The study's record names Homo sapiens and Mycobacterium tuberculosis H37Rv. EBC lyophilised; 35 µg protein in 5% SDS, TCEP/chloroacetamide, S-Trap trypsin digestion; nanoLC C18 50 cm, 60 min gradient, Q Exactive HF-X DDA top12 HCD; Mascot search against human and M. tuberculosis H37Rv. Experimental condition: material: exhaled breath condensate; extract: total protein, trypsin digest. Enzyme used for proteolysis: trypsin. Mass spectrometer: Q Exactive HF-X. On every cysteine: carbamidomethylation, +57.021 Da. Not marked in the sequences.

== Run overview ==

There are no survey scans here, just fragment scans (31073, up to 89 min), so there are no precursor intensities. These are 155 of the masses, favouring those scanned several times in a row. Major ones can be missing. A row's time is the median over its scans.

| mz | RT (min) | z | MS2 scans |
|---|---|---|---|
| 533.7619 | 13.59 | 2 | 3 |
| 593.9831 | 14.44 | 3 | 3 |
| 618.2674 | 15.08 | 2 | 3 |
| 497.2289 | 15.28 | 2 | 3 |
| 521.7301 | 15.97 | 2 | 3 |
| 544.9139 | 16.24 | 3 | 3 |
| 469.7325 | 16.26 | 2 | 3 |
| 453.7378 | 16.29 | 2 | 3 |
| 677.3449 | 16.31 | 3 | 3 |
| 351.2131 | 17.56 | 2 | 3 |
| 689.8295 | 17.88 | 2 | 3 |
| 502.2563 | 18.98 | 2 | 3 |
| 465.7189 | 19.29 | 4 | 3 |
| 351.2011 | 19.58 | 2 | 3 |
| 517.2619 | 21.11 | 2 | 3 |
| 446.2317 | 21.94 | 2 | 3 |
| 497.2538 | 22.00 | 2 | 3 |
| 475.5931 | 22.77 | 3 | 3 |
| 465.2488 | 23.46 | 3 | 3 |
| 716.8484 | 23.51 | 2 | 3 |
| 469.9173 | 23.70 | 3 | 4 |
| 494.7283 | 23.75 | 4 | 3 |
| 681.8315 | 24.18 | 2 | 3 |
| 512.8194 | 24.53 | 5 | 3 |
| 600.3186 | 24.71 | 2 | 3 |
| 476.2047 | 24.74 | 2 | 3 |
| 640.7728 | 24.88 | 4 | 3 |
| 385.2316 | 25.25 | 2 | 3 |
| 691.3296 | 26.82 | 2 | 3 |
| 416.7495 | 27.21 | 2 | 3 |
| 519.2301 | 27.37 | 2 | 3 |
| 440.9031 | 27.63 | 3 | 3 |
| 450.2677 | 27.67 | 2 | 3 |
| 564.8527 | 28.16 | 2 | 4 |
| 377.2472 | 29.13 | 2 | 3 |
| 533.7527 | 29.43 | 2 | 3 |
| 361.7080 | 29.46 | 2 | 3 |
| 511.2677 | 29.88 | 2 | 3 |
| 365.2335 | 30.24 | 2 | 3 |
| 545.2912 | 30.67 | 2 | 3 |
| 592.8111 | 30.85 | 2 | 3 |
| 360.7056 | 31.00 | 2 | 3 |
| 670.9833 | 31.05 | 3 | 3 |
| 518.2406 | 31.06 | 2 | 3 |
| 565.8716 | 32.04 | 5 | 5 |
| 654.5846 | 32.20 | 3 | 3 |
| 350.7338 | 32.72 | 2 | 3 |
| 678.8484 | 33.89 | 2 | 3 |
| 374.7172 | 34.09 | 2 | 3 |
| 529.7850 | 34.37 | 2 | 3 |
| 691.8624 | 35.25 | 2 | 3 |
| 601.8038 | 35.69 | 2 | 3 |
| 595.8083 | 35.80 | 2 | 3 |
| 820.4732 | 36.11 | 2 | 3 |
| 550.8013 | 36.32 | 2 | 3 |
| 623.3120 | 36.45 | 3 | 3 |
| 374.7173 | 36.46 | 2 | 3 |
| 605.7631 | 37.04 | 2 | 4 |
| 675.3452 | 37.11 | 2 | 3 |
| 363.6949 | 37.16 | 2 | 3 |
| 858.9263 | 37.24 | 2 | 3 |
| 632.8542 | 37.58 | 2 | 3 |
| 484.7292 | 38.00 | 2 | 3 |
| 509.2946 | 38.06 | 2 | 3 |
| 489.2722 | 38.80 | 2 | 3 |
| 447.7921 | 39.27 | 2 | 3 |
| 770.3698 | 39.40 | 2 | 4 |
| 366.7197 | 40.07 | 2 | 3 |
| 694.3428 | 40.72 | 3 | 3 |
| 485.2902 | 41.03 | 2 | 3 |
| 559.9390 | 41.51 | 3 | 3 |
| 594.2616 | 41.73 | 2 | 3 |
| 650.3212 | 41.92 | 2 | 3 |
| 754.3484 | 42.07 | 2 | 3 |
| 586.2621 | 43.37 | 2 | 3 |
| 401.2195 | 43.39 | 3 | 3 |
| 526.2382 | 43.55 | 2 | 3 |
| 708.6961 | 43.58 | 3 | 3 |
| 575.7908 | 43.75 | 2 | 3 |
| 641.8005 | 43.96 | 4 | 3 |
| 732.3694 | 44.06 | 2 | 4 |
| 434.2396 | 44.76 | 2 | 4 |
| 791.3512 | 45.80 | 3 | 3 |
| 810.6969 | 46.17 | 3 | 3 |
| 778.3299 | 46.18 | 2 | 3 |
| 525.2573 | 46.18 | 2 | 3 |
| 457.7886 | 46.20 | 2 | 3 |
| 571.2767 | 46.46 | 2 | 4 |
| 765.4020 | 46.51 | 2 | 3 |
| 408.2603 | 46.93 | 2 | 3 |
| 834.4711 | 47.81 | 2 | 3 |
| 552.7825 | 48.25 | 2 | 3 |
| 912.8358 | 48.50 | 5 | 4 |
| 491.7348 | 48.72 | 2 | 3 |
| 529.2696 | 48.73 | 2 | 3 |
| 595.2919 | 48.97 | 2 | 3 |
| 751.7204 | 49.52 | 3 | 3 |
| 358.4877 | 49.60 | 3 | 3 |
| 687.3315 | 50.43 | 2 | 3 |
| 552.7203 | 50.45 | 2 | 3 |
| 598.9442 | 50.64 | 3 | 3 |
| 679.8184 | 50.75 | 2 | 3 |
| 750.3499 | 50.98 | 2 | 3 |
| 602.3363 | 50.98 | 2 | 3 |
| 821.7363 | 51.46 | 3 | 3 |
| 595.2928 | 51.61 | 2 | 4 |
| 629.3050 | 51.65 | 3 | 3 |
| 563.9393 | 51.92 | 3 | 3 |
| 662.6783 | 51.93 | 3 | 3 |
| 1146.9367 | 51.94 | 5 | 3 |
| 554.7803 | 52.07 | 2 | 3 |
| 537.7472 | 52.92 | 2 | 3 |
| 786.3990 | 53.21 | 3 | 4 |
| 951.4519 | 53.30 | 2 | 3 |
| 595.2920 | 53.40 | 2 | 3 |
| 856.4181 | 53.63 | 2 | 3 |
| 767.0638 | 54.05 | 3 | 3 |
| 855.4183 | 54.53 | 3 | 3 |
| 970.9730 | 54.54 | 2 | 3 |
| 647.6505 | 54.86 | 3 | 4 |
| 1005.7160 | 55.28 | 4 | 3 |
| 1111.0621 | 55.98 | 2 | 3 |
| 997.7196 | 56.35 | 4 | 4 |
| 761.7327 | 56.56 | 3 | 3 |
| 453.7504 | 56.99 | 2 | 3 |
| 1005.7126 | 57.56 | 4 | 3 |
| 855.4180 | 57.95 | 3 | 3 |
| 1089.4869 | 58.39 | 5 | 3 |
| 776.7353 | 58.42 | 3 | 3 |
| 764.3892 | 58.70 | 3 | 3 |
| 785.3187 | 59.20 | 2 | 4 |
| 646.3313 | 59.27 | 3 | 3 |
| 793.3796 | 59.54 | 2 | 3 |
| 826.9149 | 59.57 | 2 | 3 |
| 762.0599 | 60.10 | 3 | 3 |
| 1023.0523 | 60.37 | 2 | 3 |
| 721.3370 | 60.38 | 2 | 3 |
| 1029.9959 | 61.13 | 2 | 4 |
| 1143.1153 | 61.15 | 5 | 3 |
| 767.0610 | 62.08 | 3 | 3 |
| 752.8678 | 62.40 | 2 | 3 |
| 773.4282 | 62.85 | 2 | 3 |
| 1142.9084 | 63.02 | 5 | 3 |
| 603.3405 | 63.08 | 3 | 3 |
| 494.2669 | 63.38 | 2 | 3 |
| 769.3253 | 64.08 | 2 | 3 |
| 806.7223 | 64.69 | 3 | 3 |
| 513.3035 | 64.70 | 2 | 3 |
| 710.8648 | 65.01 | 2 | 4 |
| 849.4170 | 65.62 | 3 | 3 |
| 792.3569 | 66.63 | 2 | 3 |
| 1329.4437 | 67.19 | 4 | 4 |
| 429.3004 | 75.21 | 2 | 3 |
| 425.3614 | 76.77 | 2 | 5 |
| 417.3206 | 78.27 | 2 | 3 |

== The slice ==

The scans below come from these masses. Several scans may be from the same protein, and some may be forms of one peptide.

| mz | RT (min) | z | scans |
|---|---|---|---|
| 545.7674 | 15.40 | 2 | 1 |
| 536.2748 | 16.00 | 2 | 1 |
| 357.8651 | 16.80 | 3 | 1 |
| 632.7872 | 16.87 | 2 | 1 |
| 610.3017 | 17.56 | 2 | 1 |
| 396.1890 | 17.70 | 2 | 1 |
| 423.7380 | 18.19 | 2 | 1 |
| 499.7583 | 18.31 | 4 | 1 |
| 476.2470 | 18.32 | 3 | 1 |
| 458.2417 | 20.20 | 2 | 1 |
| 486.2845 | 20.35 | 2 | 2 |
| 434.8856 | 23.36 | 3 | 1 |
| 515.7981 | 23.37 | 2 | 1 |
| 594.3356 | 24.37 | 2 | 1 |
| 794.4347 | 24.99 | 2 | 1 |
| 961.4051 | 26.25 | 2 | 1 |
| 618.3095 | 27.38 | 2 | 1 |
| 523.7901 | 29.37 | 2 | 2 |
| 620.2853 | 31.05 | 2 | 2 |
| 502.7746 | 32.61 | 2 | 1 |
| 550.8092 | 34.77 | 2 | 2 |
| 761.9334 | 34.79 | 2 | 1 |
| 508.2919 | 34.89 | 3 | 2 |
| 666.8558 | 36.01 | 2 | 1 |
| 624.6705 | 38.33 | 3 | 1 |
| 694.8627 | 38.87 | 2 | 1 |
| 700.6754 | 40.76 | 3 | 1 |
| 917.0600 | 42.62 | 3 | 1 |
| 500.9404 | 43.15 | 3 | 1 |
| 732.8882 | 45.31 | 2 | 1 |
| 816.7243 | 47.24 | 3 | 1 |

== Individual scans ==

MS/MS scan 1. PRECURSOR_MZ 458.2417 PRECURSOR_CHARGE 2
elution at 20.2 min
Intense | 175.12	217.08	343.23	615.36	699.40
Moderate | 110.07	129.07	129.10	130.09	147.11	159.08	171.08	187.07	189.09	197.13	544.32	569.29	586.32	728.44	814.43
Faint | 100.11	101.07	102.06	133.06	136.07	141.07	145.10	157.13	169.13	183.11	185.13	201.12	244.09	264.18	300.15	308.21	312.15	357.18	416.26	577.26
Peak annotations:
147.11: y1
343.23: y3
586.32: y5
699.40: y6
814.43: y7
217.08: b2
129.10: y1-18
130.09: y1-17
569.29: y5-17
312.15: b3-18
189.09: a2
169.13: internal PV-28
197.13: internal PV
244.09: internal QD
357.18: internal DLQ
101.07: imm Q
Candidate: TDLQDPVK (near certain)
Protein: Putative thiosulfate sulfurtransferase (cysA1, P9WHF9, Mycobacterium tuberculosis)
Probable co-eluting peptide: GEIAQLQR (2+, m/z 457.76): y1 175.12, b2 187.07, b3 300.15, y3 416.26, y4 544.32, y5 615.36, y6 728.44

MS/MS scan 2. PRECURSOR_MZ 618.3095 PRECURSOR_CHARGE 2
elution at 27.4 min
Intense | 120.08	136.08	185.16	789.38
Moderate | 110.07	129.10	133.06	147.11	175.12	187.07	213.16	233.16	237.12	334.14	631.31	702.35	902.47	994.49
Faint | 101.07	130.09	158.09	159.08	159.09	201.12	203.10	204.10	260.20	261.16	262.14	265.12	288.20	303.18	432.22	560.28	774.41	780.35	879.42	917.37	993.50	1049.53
Peak annotations:
175.12: y1
303.18: y3
432.22: y4
560.28: y5
631.31: y6
702.35: y7
789.38: y8
902.47: y9
1049.53: y10
187.07: b2
334.14: b3
158.09: y1-17
159.08: a2
201.12: internal IS
233.16: internal FI-28
261.16: internal FI
101.07: imm Q
120.08: imm F
Candidate: GEFISAAQEAGR (very likely)
Protein: Pup--protein ligase (pafA, P9WNU7, Mycobacterium tuberculosis)

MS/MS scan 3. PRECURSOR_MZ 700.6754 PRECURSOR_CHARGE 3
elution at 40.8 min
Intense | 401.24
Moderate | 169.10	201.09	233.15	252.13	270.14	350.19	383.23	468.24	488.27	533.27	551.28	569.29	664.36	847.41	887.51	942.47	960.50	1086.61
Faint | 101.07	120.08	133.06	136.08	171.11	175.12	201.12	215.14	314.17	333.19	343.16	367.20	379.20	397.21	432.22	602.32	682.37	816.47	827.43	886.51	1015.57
Peak annotations:
175.12: y1
602.32: y5
350.19: y6(2+)
827.43: y7
942.47: y8
201.12: b2
101.07: imm Q
Candidate: VTTDEEIAEAVDQPPQTTR (very likely)
Protein: Pup--protein ligase (pafA, P9WNU7, Mycobacterium tuberculosis)

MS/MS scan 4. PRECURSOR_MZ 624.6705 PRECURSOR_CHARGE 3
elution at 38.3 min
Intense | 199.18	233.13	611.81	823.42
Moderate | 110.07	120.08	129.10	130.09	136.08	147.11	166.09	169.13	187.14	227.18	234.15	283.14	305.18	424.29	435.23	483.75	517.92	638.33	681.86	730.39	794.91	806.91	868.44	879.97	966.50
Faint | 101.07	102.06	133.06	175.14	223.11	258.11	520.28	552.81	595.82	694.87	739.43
Peak annotations:
147.11: y1
234.15: y2
305.18: y3
638.33: y12(2+)
694.87: y13(2+)
730.39: y14(2+)
794.91: y15(2+)
823.42: y16(2+)
879.97: y17(2+)
227.18: b2
129.10: y1-18
130.09: y1-17
199.18: a2
258.11: internal GEA
102.06: imm E
Candidate: ILGEALGDDRTEVVVASK (very likely)
Protein: Uncharacterized oxidoreductase Rv2298 (Rv2298, P9WQA7, Mycobacterium tuberculosis)

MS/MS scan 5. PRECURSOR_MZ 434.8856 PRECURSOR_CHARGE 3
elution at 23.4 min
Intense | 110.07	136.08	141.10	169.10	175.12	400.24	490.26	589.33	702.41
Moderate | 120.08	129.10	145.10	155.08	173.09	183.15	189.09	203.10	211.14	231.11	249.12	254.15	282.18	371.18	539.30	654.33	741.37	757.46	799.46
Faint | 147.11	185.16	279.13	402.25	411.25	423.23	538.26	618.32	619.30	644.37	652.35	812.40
Peak annotations:
175.12: y1
411.25: y3
539.30: y5
654.33: y6
741.37: y7
371.18: y7(2+)
812.40: y8
249.12: a2
110.07: imm H
120.08: imm F
Candidate: EFLTASN[Deamidated]GAVHR (near certain)
Protein: Probable cysteine desulfurase (csd, P9WQ69, Mycobacterium tuberculosis)

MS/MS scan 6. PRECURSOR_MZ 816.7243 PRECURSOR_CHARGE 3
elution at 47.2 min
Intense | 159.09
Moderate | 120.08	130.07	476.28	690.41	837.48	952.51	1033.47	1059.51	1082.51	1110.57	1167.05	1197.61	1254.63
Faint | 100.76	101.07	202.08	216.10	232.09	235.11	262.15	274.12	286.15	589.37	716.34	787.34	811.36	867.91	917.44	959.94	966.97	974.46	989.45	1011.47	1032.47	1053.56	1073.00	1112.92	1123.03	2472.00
Peak annotations: no assignments
Candidate: no reliable match

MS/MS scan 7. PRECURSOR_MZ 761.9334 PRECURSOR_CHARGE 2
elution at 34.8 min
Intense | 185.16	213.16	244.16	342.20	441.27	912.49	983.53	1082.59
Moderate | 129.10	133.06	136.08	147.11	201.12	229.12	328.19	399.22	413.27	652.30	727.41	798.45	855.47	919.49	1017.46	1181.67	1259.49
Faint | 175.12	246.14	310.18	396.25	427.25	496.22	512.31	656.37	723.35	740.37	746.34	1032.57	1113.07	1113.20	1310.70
Peak annotations:
147.11: y1
244.16: y2
656.37: y7
727.41: y8
798.45: y9
855.47: y10
912.49: y11
983.53: y12
1082.59: y13
1181.67: y14
1310.70: y15
213.16: b2
342.20: b3
441.27: b4
129.10: y1-18
185.16: a2
413.27: a4
201.12: internal VE-28
229.12: internal VE
310.18: internal VEV-18
328.19: internal VEV
399.22: internal EVVA
427.25: internal VEVV
Candidate: IVEVVAGGAAANAGVPK (near certain)
Protein: Serine protease PepD (pepD, O53896, Mycobacterium tuberculosis)

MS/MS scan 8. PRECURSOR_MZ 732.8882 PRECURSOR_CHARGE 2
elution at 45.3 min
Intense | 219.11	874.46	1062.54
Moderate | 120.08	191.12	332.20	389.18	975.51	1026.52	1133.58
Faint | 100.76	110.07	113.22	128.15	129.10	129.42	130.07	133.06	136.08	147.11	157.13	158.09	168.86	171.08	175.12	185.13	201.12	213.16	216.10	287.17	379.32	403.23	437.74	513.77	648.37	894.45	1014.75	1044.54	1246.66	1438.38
Peak annotations:
175.12: y1
648.37: y6
874.46: y8
437.74: y8(2+)
975.51: y9
1062.54: y10
1133.58: y11
1246.66: y12
219.11: b2
332.20: b3
403.23: b4
158.09: y1-17
1044.54: y10-18
191.12: a2
157.13: internal AL-28
185.13: internal AL
120.08: imm F
Candidate: FALASTPESLTATR (near certain)
Protein: 4,5:9,10-diseco-3-hydroxy-5,9,17-trioxoandrosta-1(10),2-diene-4-oate hydrolase (hsaD, P9WNH5, Mycobacterium tuberculosis)

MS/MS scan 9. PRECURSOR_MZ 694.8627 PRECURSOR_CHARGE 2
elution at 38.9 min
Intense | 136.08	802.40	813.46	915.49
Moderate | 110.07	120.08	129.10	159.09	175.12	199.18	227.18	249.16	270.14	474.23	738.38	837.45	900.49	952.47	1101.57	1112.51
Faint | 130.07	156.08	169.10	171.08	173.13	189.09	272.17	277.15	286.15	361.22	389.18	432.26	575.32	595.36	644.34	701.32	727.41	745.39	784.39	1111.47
Peak annotations:
175.12: y1
915.49: y9
1101.57: y10
189.09: b2
474.23: b4
644.34: b6
745.39: b7
802.40: b8
171.08: b2-18
270.14: b3-18
159.09: imm W
Candidate: TSVWIGTGSEPVR (near certain)
Protein: Methionyl-tRNA formyltransferase (fmt, P9WND3, Mycobacterium tuberculosis)

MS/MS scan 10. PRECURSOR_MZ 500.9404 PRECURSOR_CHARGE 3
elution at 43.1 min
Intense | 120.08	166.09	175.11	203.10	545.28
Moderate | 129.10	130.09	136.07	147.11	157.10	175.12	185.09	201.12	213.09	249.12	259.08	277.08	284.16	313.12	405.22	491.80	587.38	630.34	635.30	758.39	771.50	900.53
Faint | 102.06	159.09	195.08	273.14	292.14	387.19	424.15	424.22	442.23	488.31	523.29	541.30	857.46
Peak annotations:
175.12: y1
545.28: y4
273.14: y4(2+)
758.39: y6
292.14: b3
405.22: b4
630.34: b7
857.46: b9
159.09: imm W
Candidate: PGHIPGAINVPWSR (near certain)
Protein: Putative thiosulfate sulfurtransferase (cysA1, P9WHF9, Mycobacterium tuberculosis)

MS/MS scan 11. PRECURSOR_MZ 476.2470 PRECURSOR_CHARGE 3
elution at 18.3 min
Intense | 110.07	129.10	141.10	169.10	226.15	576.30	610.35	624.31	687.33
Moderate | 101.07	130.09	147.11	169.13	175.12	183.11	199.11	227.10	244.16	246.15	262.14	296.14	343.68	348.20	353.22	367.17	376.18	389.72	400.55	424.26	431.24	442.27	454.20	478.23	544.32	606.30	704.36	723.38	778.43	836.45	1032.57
Peak annotations:
147.11: y1
262.14: y2
376.18: y3
576.30: y5
704.36: y6
296.14: b3
367.17: b4
454.20: b5
624.31: b7
723.38: b8
129.10: y1-18
130.09: y1-17
687.33: y6-17
343.68: y6-18(2+)
606.30: b7-18
101.07: imm Q
110.07: imm H
Candidate: ASHASLGVQVTNDK (near certain)
Protein: Serine protease PepD (pepD, O53896, Mycobacterium tuberculosis)

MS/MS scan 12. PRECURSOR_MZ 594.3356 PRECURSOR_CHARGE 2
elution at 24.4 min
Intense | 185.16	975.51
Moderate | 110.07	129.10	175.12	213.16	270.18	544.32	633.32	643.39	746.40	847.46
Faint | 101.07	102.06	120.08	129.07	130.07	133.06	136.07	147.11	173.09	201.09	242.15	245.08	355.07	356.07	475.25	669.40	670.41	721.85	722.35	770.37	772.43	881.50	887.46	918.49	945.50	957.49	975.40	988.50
Peak annotations:
147.11: y1
475.25: y4
633.32: y6
746.40: y7
847.46: y8
918.49: y9
975.51: y10
213.16: b2
270.18: b3
129.10: y1-18
957.49: y10-18
185.16: a2
129.07: internal GA
173.09: internal AT
242.15: internal IGA
101.07: imm Q
102.06: imm E
Candidate: VIGATLSAEQAK (near certain)
Protein: Probable fatty acid methyltransferase Rv3720 (Rv3720, O69687, Mycobacterium tuberculosis)
Probable co-eluting peptide: EATDEVGQALR (2+, m/z 594.80): y1 175.12, b2 201.09, y5 544.32, y6 643.39, y7 772.43, y8 887.46, y9 988.50

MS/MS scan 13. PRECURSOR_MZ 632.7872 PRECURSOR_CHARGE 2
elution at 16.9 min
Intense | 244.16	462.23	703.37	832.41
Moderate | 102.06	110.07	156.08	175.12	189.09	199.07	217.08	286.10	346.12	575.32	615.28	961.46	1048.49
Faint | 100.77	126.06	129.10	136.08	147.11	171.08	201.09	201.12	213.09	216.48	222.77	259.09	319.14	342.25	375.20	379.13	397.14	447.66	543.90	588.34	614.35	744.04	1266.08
Peak annotations:
175.12: y1
375.20: y3
462.23: y4
575.32: y5
703.37: y7
832.41: y8
961.46: y9
1048.49: y10
217.08: b2
199.07: b2-18
286.10: b3-18
102.06: a1
189.09: a2
201.09: internal EA
201.12: internal LS
259.09: internal EE
346.12: internal SEE
Candidate: ESSEEAGLSAER (near certain)
Protein: Putative 8-oxo-dGTP diphosphatase 3 (mutT3, P9WIX9, Mycobacterium tuberculosis)

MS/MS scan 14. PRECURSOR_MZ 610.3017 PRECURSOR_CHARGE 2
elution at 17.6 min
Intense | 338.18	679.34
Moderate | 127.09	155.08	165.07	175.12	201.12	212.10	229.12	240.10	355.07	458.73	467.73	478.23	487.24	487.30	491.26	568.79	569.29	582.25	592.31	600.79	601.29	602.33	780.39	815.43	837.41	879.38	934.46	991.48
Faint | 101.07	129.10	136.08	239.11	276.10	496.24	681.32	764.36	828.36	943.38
Peak annotations:
175.12: y1
491.26: y5
592.31: y6
679.34: y7
780.39: y8
837.41: y9
934.46: y10
467.73: y10(2+)
991.48: y11
496.24: y11(2+)
229.12: b2
458.73: y10-18(2+)
487.24: y11-18(2+)
201.12: a2
601.29: prec-18(2+)
127.09: internal GP-28
155.08: internal GP
212.10: internal GPG
Candidate: DLGPGTSTSAASR (near certain)
Protein: Conserved ATPase (Rv0435c, P96281, Mycobacterium tuberculosis)

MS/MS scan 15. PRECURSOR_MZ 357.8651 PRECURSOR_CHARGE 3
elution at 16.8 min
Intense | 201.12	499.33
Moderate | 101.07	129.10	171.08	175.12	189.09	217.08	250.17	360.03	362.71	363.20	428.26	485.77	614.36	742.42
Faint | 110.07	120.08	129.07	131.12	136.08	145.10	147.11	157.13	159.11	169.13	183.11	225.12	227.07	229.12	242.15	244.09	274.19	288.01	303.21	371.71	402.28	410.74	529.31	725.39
Compared with scan 1, the neutral mass is about 156.10 Da heavier. Shared peaks include that scan's b2. Shifted by that mass: that scan's y1 to 303.21 (y2 here), y3 to 499.33 (y4 here), y5 to 742.42 (y6 here).
Peak annotations:
175.12: y1
303.21: y2
402.28: y3
499.33: y4
250.17: y4(2+)
614.36: y5
742.42: y6
371.71: y6(2+)
428.26: y7(2+)
485.77: y8(2+)
217.08: b2
725.39: y6-17
362.71: y6-18(2+)
363.20: y6-17(2+)
189.09: a2
201.12: internal DL-28
229.12: internal DL
242.15: internal LQ
244.09: internal QD
101.07: imm Q
Candidate: TDLQDPVKR (near certain)
Protein: Putative thiosulfate sulfurtransferase (cysA1, P9WHF9, Mycobacterium tuberculosis)

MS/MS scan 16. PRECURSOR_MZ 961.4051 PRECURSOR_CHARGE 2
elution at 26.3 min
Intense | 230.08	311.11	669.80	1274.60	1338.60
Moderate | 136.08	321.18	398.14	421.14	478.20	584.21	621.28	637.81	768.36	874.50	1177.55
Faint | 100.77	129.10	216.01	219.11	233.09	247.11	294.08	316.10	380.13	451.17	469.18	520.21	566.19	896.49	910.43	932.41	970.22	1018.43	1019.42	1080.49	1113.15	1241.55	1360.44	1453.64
Peak annotations:
321.18: y3
621.28: y6
768.36: y7
910.43: y9
1241.55: y12
1338.60: y13
669.80: y13(2+)
1453.64: y14
311.11: b2
398.14: b3
469.18: b4
584.21: b5
129.10: y1-18
1177.55: y12-64
1274.60: y13-64
637.81: y13-64(2+)
247.11: b2-64
380.13: b3-18
451.17: b4-18
520.21: b5-64
566.19: b5-18
1019.42: b10-64
219.11: internal AF
421.14: internal M[Oxidation]SAD
136.08: imm Y
Candidate: YM[Oxidation]SADPPSM[Oxidation]AAFNADSSK (near certain)
Protein: Uncharacterized protein Rv2576c (Rv2576c, P9WL83, Mycobacterium tuberculosis)

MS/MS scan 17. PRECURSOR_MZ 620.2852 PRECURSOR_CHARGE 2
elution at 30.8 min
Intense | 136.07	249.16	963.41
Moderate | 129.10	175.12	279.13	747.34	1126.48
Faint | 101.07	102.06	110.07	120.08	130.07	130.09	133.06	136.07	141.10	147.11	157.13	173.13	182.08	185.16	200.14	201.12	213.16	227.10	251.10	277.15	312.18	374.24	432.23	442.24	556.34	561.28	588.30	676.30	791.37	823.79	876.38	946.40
Peak annotations:
175.12: y1
432.23: y3
561.28: y4
676.30: y5
747.34: y6
876.38: y7
963.41: y8
1126.48: y9
277.15: b2
249.16: a2
251.10: internal YS
102.06: imm E
136.07: imm Y
Candidate: IYSEADEAWR (near certain)
Protein: ESX-1 secretion-associated protein EspC (espC, P9WJD7, Mycobacterium tuberculosis)

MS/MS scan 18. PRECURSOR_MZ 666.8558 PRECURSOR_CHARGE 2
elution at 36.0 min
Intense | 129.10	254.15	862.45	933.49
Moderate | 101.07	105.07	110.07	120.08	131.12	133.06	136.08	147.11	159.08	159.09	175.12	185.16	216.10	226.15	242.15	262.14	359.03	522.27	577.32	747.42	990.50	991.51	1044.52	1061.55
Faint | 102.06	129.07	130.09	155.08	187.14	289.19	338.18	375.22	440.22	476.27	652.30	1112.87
Peak annotations:
147.11: y1
262.14: y2
375.22: y3
476.27: y4
577.32: y5
747.42: y7
862.45: y8
933.49: y9
1061.55: y10
159.08: b2
129.10: y1-18
130.09: y1-17
1044.52: y10-17
522.27: y10-18(2+)
254.15: b3-18
242.15: internal IQ
101.07: imm Q
Candidate: GTIQADGLTTLDK (near certain)
Protein: Probable peptidyl-prolyl cis-trans isomerase B (ppiB, P9WHW1, Mycobacterium tuberculosis)

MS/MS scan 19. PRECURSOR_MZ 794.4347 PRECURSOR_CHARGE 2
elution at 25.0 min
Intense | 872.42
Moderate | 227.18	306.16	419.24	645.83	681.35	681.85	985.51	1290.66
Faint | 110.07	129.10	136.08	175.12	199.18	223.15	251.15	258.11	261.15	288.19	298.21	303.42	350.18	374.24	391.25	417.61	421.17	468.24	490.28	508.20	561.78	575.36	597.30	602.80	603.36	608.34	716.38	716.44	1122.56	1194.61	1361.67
Peak annotations:
175.12: y1
872.42: y7
985.51: y8
1122.56: y9
561.78: y9(2+)
597.30: y10(2+)
1290.66: y11
645.83: y11(2+)
1361.67: y12
681.35: y12(2+)
227.18: b2
298.21: b3
603.36: b6
716.44: b7
199.18: a2
575.36: a6
223.15: internal HL-28
251.15: internal HL
258.11: internal QE
306.16: internal PAH
419.24: internal PAHL
468.24: internal LPQE
110.07: imm H
681.85: y12(2+)+i
Candidate: ILAPAHLPQEQSQR (near certain)
Protein: Putative thiosulfate sulfurtransferase (cysA1, P9WHF9, Mycobacterium tuberculosis)

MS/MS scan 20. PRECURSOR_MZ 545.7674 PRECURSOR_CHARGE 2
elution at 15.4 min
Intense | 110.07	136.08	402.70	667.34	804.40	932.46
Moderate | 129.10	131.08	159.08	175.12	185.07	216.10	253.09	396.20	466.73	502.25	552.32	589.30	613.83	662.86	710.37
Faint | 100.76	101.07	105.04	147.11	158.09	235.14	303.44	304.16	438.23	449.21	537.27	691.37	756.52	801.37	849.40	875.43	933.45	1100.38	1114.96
Peak annotations:
175.12: y1
552.32: y4
667.34: y5
804.40: y6
402.70: y6(2+)
875.43: y7
438.23: y7(2+)
932.46: y8
466.73: y8(2+)
502.25: y9(2+)
159.08: b2
216.10: b3
158.09: y1-17
131.08: a2
253.09: internal HD
110.07: imm H
136.08: imm Y
Candidate: SAGAHDTYLR (near certain)
Protein: Conserved protein (Rv2410c, P71733, Mycobacterium tuberculosis)

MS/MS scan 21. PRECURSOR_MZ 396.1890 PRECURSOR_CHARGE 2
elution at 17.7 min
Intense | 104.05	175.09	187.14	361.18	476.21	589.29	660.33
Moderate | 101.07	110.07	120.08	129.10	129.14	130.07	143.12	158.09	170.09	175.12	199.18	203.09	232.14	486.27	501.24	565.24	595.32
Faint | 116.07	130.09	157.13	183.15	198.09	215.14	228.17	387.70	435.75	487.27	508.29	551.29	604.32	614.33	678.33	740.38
Peak annotations:
175.12: y1
232.14: y2
361.18: y3
476.21: y4
589.29: y5
660.33: y6
203.09: b2
158.09: y1-17
175.09: a2
104.05: imm M
Candidate: MALDEGR (very likely)
Protein: Probable conserved Mce associated membrane protein (Rv0175, O07419, Mycobacterium tuberculosis)

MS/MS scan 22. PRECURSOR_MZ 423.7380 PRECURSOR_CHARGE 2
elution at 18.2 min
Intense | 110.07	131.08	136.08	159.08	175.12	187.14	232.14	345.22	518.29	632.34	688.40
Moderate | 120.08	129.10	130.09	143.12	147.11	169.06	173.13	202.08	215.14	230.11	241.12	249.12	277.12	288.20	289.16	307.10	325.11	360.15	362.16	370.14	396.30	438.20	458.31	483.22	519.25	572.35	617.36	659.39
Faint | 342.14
Peak annotations:
175.12: y1
288.20: y2
518.29: y4
617.36: y5
688.40: y6
159.08: b2
230.11: b3
131.08: a2
Candidate: SAAVTEIR (very likely)
Protein: N-acetylmuramoyl-L-alanine amidase CwlM (cwlM, L7N653, Mycobacterium tuberculosis)

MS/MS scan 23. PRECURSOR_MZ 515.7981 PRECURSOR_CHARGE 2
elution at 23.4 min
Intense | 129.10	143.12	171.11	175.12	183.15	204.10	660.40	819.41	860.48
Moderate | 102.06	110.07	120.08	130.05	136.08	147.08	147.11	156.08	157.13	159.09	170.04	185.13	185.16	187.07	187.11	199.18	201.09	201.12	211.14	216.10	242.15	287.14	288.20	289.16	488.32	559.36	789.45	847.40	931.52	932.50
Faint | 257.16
Peak annotations:
175.12: y1
288.20: y2
488.32: y4
559.36: y5
660.40: y6
789.45: y7
860.48: y8
931.52: y9
171.11: b2
242.15: b3
143.12: a2
201.09: internal AE
201.12: internal TV
102.06: imm E
Candidate: VAAETATVLR (near certain)
Protein: Possible conserved transmembrane protein (Rv0473, I6Y3V3, Mycobacterium tuberculosis)

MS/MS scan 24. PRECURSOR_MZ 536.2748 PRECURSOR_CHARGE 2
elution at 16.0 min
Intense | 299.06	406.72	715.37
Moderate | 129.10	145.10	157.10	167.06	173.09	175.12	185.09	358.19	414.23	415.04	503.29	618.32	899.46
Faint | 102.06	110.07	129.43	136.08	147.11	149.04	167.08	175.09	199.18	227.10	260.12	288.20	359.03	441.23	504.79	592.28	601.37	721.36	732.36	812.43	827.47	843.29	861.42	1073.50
Peak annotations:
175.12: y1
288.20: y2
503.29: y4
618.32: y5
715.37: y6
358.19: y6(2+)
812.43: y7
406.72: y7(2+)
899.46: y8
173.09: b2
260.12: b3
441.23: y8-18(2+)
145.10: a2
157.10: internal SP-28
167.08: internal SP-18
185.09: internal SP
Candidate: TASPPDNTIR (near certain)
Protein: Putative thiosulfate sulfurtransferase (cysA1, P9WHF9, Mycobacterium tuberculosis)

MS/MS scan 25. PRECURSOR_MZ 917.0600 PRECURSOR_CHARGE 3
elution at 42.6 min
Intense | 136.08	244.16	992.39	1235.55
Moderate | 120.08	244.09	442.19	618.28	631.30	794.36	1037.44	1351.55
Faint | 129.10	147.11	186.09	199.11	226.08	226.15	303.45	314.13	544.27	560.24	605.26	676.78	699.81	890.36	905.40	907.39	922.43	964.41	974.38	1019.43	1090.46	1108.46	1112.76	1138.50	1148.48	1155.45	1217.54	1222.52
Peak annotations:
147.11: y1
244.16: y2
544.27: y5
631.30: y6
794.36: y7
922.43: y8
1138.50: y10
1235.55: y11
618.28: y11(2+)
699.81: y12(2+)
890.36: b10
1037.44: b11
1108.46: b12
1222.52: b13
1351.55: b14
129.10: y1-18
226.15: y2-18
905.40: y8-17
1217.54: y11-18
1019.43: b11-18
1090.46: b12-18
186.09: internal AN
199.11: internal PT
226.08: internal NE-18
244.09: internal NE
314.13: internal PTD
442.19: internal PTDQ
605.26: internal PTDQY
120.08: imm F
136.08: imm Y
Candidate: GDGTGGPGYQFANEYPTDQYSANDPK (near certain)
Protein: Probable peptidyl-prolyl cis-trans isomerase B (ppiB, P9WHW1, Mycobacterium tuberculosis)

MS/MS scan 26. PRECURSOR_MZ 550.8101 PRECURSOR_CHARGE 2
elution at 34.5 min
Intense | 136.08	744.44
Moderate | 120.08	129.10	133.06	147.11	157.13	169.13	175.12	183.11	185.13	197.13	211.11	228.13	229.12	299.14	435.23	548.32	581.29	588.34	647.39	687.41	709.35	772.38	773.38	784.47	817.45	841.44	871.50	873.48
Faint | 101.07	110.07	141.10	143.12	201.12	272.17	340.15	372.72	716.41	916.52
Peak annotations:
175.12: y1
272.17: y2
435.23: y3
548.32: y4
647.39: y5
744.44: y6
372.72: y6(2+)
873.48: y7
228.13: b2
211.11: b2-17
340.15: b3-17
136.08: imm Y
Candidate: LNEPVIYPR (near certain)
Protein: Probable peptidyl-prolyl cis-trans isomerase B (ppiB, P9WHW1, Mycobacterium tuberculosis)

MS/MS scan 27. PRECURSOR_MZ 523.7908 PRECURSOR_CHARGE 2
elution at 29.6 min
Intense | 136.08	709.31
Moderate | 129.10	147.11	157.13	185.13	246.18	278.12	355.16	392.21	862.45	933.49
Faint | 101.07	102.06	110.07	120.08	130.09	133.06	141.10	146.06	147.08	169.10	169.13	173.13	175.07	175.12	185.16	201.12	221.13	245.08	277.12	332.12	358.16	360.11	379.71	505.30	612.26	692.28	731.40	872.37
Peak annotations:
147.11: y1
392.21: y4
505.30: y5
862.45: y8
933.49: y9
185.13: b2
129.10: y1-18
130.09: y1-17
157.13: a2
358.16: internal DEL
102.06: imm E
Candidate: IADELISTGK (near certain)
Protein: Serine protease PepD (pepD, O53896, Mycobacterium tuberculosis)

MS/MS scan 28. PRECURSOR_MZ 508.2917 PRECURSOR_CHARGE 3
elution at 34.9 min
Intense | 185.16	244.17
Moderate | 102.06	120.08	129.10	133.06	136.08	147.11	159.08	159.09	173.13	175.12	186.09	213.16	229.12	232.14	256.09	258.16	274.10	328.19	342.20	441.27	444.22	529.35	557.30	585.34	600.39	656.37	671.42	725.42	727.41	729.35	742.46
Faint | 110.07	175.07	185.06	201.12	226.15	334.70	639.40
Same neutral mass as scan 7, at another charge and at about the same time. The peaks in common include that scan's b2, b3, b4, y1, y2, y7 and y8.
Peak annotations:
147.11: y1
244.17: y2
585.34: y6
656.37: y7
727.41: y8
213.16: b2
342.20: b3
441.27: b4
725.42: b8
129.10: y1-18
226.15: y2-18
185.16: a2
186.09: internal AGG
328.19: internal VEV
102.06: imm E
Candidate: IVEVVAGGAAANAGVPK (near certain)
Protein: Serine protease PepD (pepD, O53896, Mycobacterium tuberculosis)

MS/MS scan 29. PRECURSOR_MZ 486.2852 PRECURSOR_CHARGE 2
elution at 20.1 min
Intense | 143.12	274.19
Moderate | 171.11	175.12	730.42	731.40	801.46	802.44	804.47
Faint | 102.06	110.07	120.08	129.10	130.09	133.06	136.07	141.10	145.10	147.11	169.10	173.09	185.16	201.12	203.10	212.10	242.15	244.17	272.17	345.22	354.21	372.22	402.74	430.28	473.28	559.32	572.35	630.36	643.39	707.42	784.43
Peak annotations:
175.12: y1
274.19: y2
345.22: y3
473.28: y4
572.35: y5
643.39: y6
730.42: y7
801.46: y8
171.11: b2
242.15: b3
784.43: y8-17
143.12: a2
Candidate: AVASAVQAVR (near certain)
Protein: Conserved ATPase (Rv0435c, P96281, Mycobacterium tuberculosis)
Probable co-eluting peptide: AVATAEAIAR (2+, m/z 486.78): y4 430.28, y5 559.32, y6 630.36, y7 731.40, y8 802.44

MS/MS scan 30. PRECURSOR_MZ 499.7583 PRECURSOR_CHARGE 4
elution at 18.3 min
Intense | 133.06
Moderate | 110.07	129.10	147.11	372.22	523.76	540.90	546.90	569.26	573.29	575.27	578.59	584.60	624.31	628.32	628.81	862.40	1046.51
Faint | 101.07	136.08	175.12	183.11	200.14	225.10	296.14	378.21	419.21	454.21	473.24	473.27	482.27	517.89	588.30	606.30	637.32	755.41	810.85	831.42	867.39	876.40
Relative to scan 11, this peptide measures about 569.28 Da heavier. The peaks in common include that scan's b3, b5, b7 and y1. Moved by the same mass: that scan's y2 to 831.42 (y8 here).
Peak annotations:
147.11: y1
372.22: y4
473.27: y5
588.30: y6
831.42: y8
473.24: y9(2+)
1046.51: y10
523.76: y10(2+)
573.29: y11(2+)
637.32: y12(2+)
296.14: b3
454.21: b5
624.31: b7
129.10: y1-18
200.14: y2-18
628.32: y12-18(2+)
628.81: y12-17(2+)
606.30: b7-18
225.10: internal SH
101.07: imm Q
110.07: imm H
Candidate: ASHASLGVQVTNDKDTPGAK (near certain)
Protein: a variant or close relative of Serine protease PepD (pepD, O53896, Mycobacterium tuberculosis)

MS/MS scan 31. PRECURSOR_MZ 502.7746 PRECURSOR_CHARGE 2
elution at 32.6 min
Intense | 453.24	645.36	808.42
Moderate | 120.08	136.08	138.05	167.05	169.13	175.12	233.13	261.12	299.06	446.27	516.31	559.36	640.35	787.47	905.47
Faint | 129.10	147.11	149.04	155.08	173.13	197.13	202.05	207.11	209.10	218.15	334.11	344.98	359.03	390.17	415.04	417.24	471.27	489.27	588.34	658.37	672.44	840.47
Peak annotations:
175.12: y1
417.24: y3
516.31: y4
645.36: y5
808.42: y6
905.47: y7
453.24: y7(2+)
197.13: b2
169.13: a2
233.13: internal PY-28
261.12: internal PY
390.17: internal PYE
136.08: imm Y
Candidate: VPYEVLER (near certain)
Protein: GMP synthase [glutamine-hydrolyzing] (guaA, P9WMS7, Mycobacterium tuberculosis)
Probable co-eluting peptide: AM[Oxidation]DLILTGR (2+, m/z 503.27): b3 334.11, y4 446.27, y5 559.36, y6 672.44, y7 787.47

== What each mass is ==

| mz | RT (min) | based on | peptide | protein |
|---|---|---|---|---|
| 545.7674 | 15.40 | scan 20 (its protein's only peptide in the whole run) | SAGAHDTYLR | Conserved protein (P71733) (rests on one peptide) |
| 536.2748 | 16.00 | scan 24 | TASPPDNTIR | cysA1 |
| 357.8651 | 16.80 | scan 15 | TDLQDPVKR | cysA1 |
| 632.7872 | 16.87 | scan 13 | ESSEEAGLSAER | mutT3 |
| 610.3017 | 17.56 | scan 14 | DLGPGTSTSAASR | Conserved ATPase (P96281) |
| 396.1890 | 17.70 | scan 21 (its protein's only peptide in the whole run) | MALDEGR | Probable conserved Mce associated membrane protein (O07419) (rests on one peptide) |
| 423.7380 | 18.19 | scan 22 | SAAVTEIR | cwlM |
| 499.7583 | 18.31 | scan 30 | ASHASLGVQVTNDKDTPGAK | a variant or close relative of pepD |
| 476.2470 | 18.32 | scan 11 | ASHASLGVQVTNDK | pepD |
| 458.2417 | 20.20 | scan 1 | TDLQDPVK | cysA1 |
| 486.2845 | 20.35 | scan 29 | AVASAVQAVR | Conserved ATPase (P96281) |
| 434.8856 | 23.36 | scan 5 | EFLTASN[Deamidated]GAVHR | csd |
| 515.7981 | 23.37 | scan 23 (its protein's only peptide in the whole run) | VAAETATVLR | Possible conserved transmembrane protein (I6Y3V3) (rests on one peptide) |
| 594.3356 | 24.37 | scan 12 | VIGATLSAEQAK | Rv3720 |
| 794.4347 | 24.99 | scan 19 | ILAPAHLPQEQSQR | cysA1 |
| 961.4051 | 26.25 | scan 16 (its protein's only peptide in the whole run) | YM[Oxidation]SADPPSM[Oxidation]AAFNADSSK | Rv2576c (rests on one peptide) |
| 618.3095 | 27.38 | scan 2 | GEFISAAQEAGR | pafA |
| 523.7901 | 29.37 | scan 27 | IADELISTGK | pepD |
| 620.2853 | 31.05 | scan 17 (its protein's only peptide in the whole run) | IYSEADEAWR | espC (rests on one peptide) |
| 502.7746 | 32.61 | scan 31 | VPYEVLER | guaA |
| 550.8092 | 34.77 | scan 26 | LNEPVIYPR | ppiB |
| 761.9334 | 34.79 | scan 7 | IVEVVAGGAAANAGVPK | pepD |
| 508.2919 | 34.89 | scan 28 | IVEVVAGGAAANAGVPK | pepD |
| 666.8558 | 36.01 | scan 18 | GTIQADGLTTLDK | ppiB |
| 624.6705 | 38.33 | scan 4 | ILGEALGDDRTEVVVASK | Rv2298 |
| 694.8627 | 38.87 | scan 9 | TSVWIGTGSEPVR | fmt |
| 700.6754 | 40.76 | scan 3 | VTTDEEIAEAVDQPPQTTR | pafA |
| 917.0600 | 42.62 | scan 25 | GDGTGGPGYQFANEYPTDQYSANDPK | ppiB |
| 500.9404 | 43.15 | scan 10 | PGHIPGAINVPWSR | cysA1 |
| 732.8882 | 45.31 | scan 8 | FALASTPESLTATR | hsaD |
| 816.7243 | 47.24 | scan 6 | unknown | - |

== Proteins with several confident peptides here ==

- Scans 1, 10, 15, 19 and 24: 5 peptides of Putative thiosulfate sulfurtransferase (cysA1, P9WHF9, Mycobacterium tuberculosis). These scans cover residues 49-57, 136-145 and 173-200 of its 277 residues.
- Scans 2 and 3: 2 peptides of Pup--protein ligase (pafA, P9WNU7, Mycobacterium tuberculosis). These scans cover residues 379-397 and 402-413 of its 452 residues.
- Scans 7, 11, 27, 28 and 30: 4 peptides of Serine protease PepD (pepD, O53896, Mycobacterium tuberculosis) or of its close relatives.
- Scans 14 and 29: 2 peptides of Conserved ATPase (Rv0435c, P96281, Mycobacterium tuberculosis). These scans cover residues 139-151 and 292-301 of its 728 residues.
- Scans 18, 25 and 26: 3 peptides of Probable peptidyl-prolyl cis-trans isomerase B (ppiB, P9WHW1, Mycobacterium tuberculosis). These scans cover residues 201-235 and 269-281 of its 308 residues.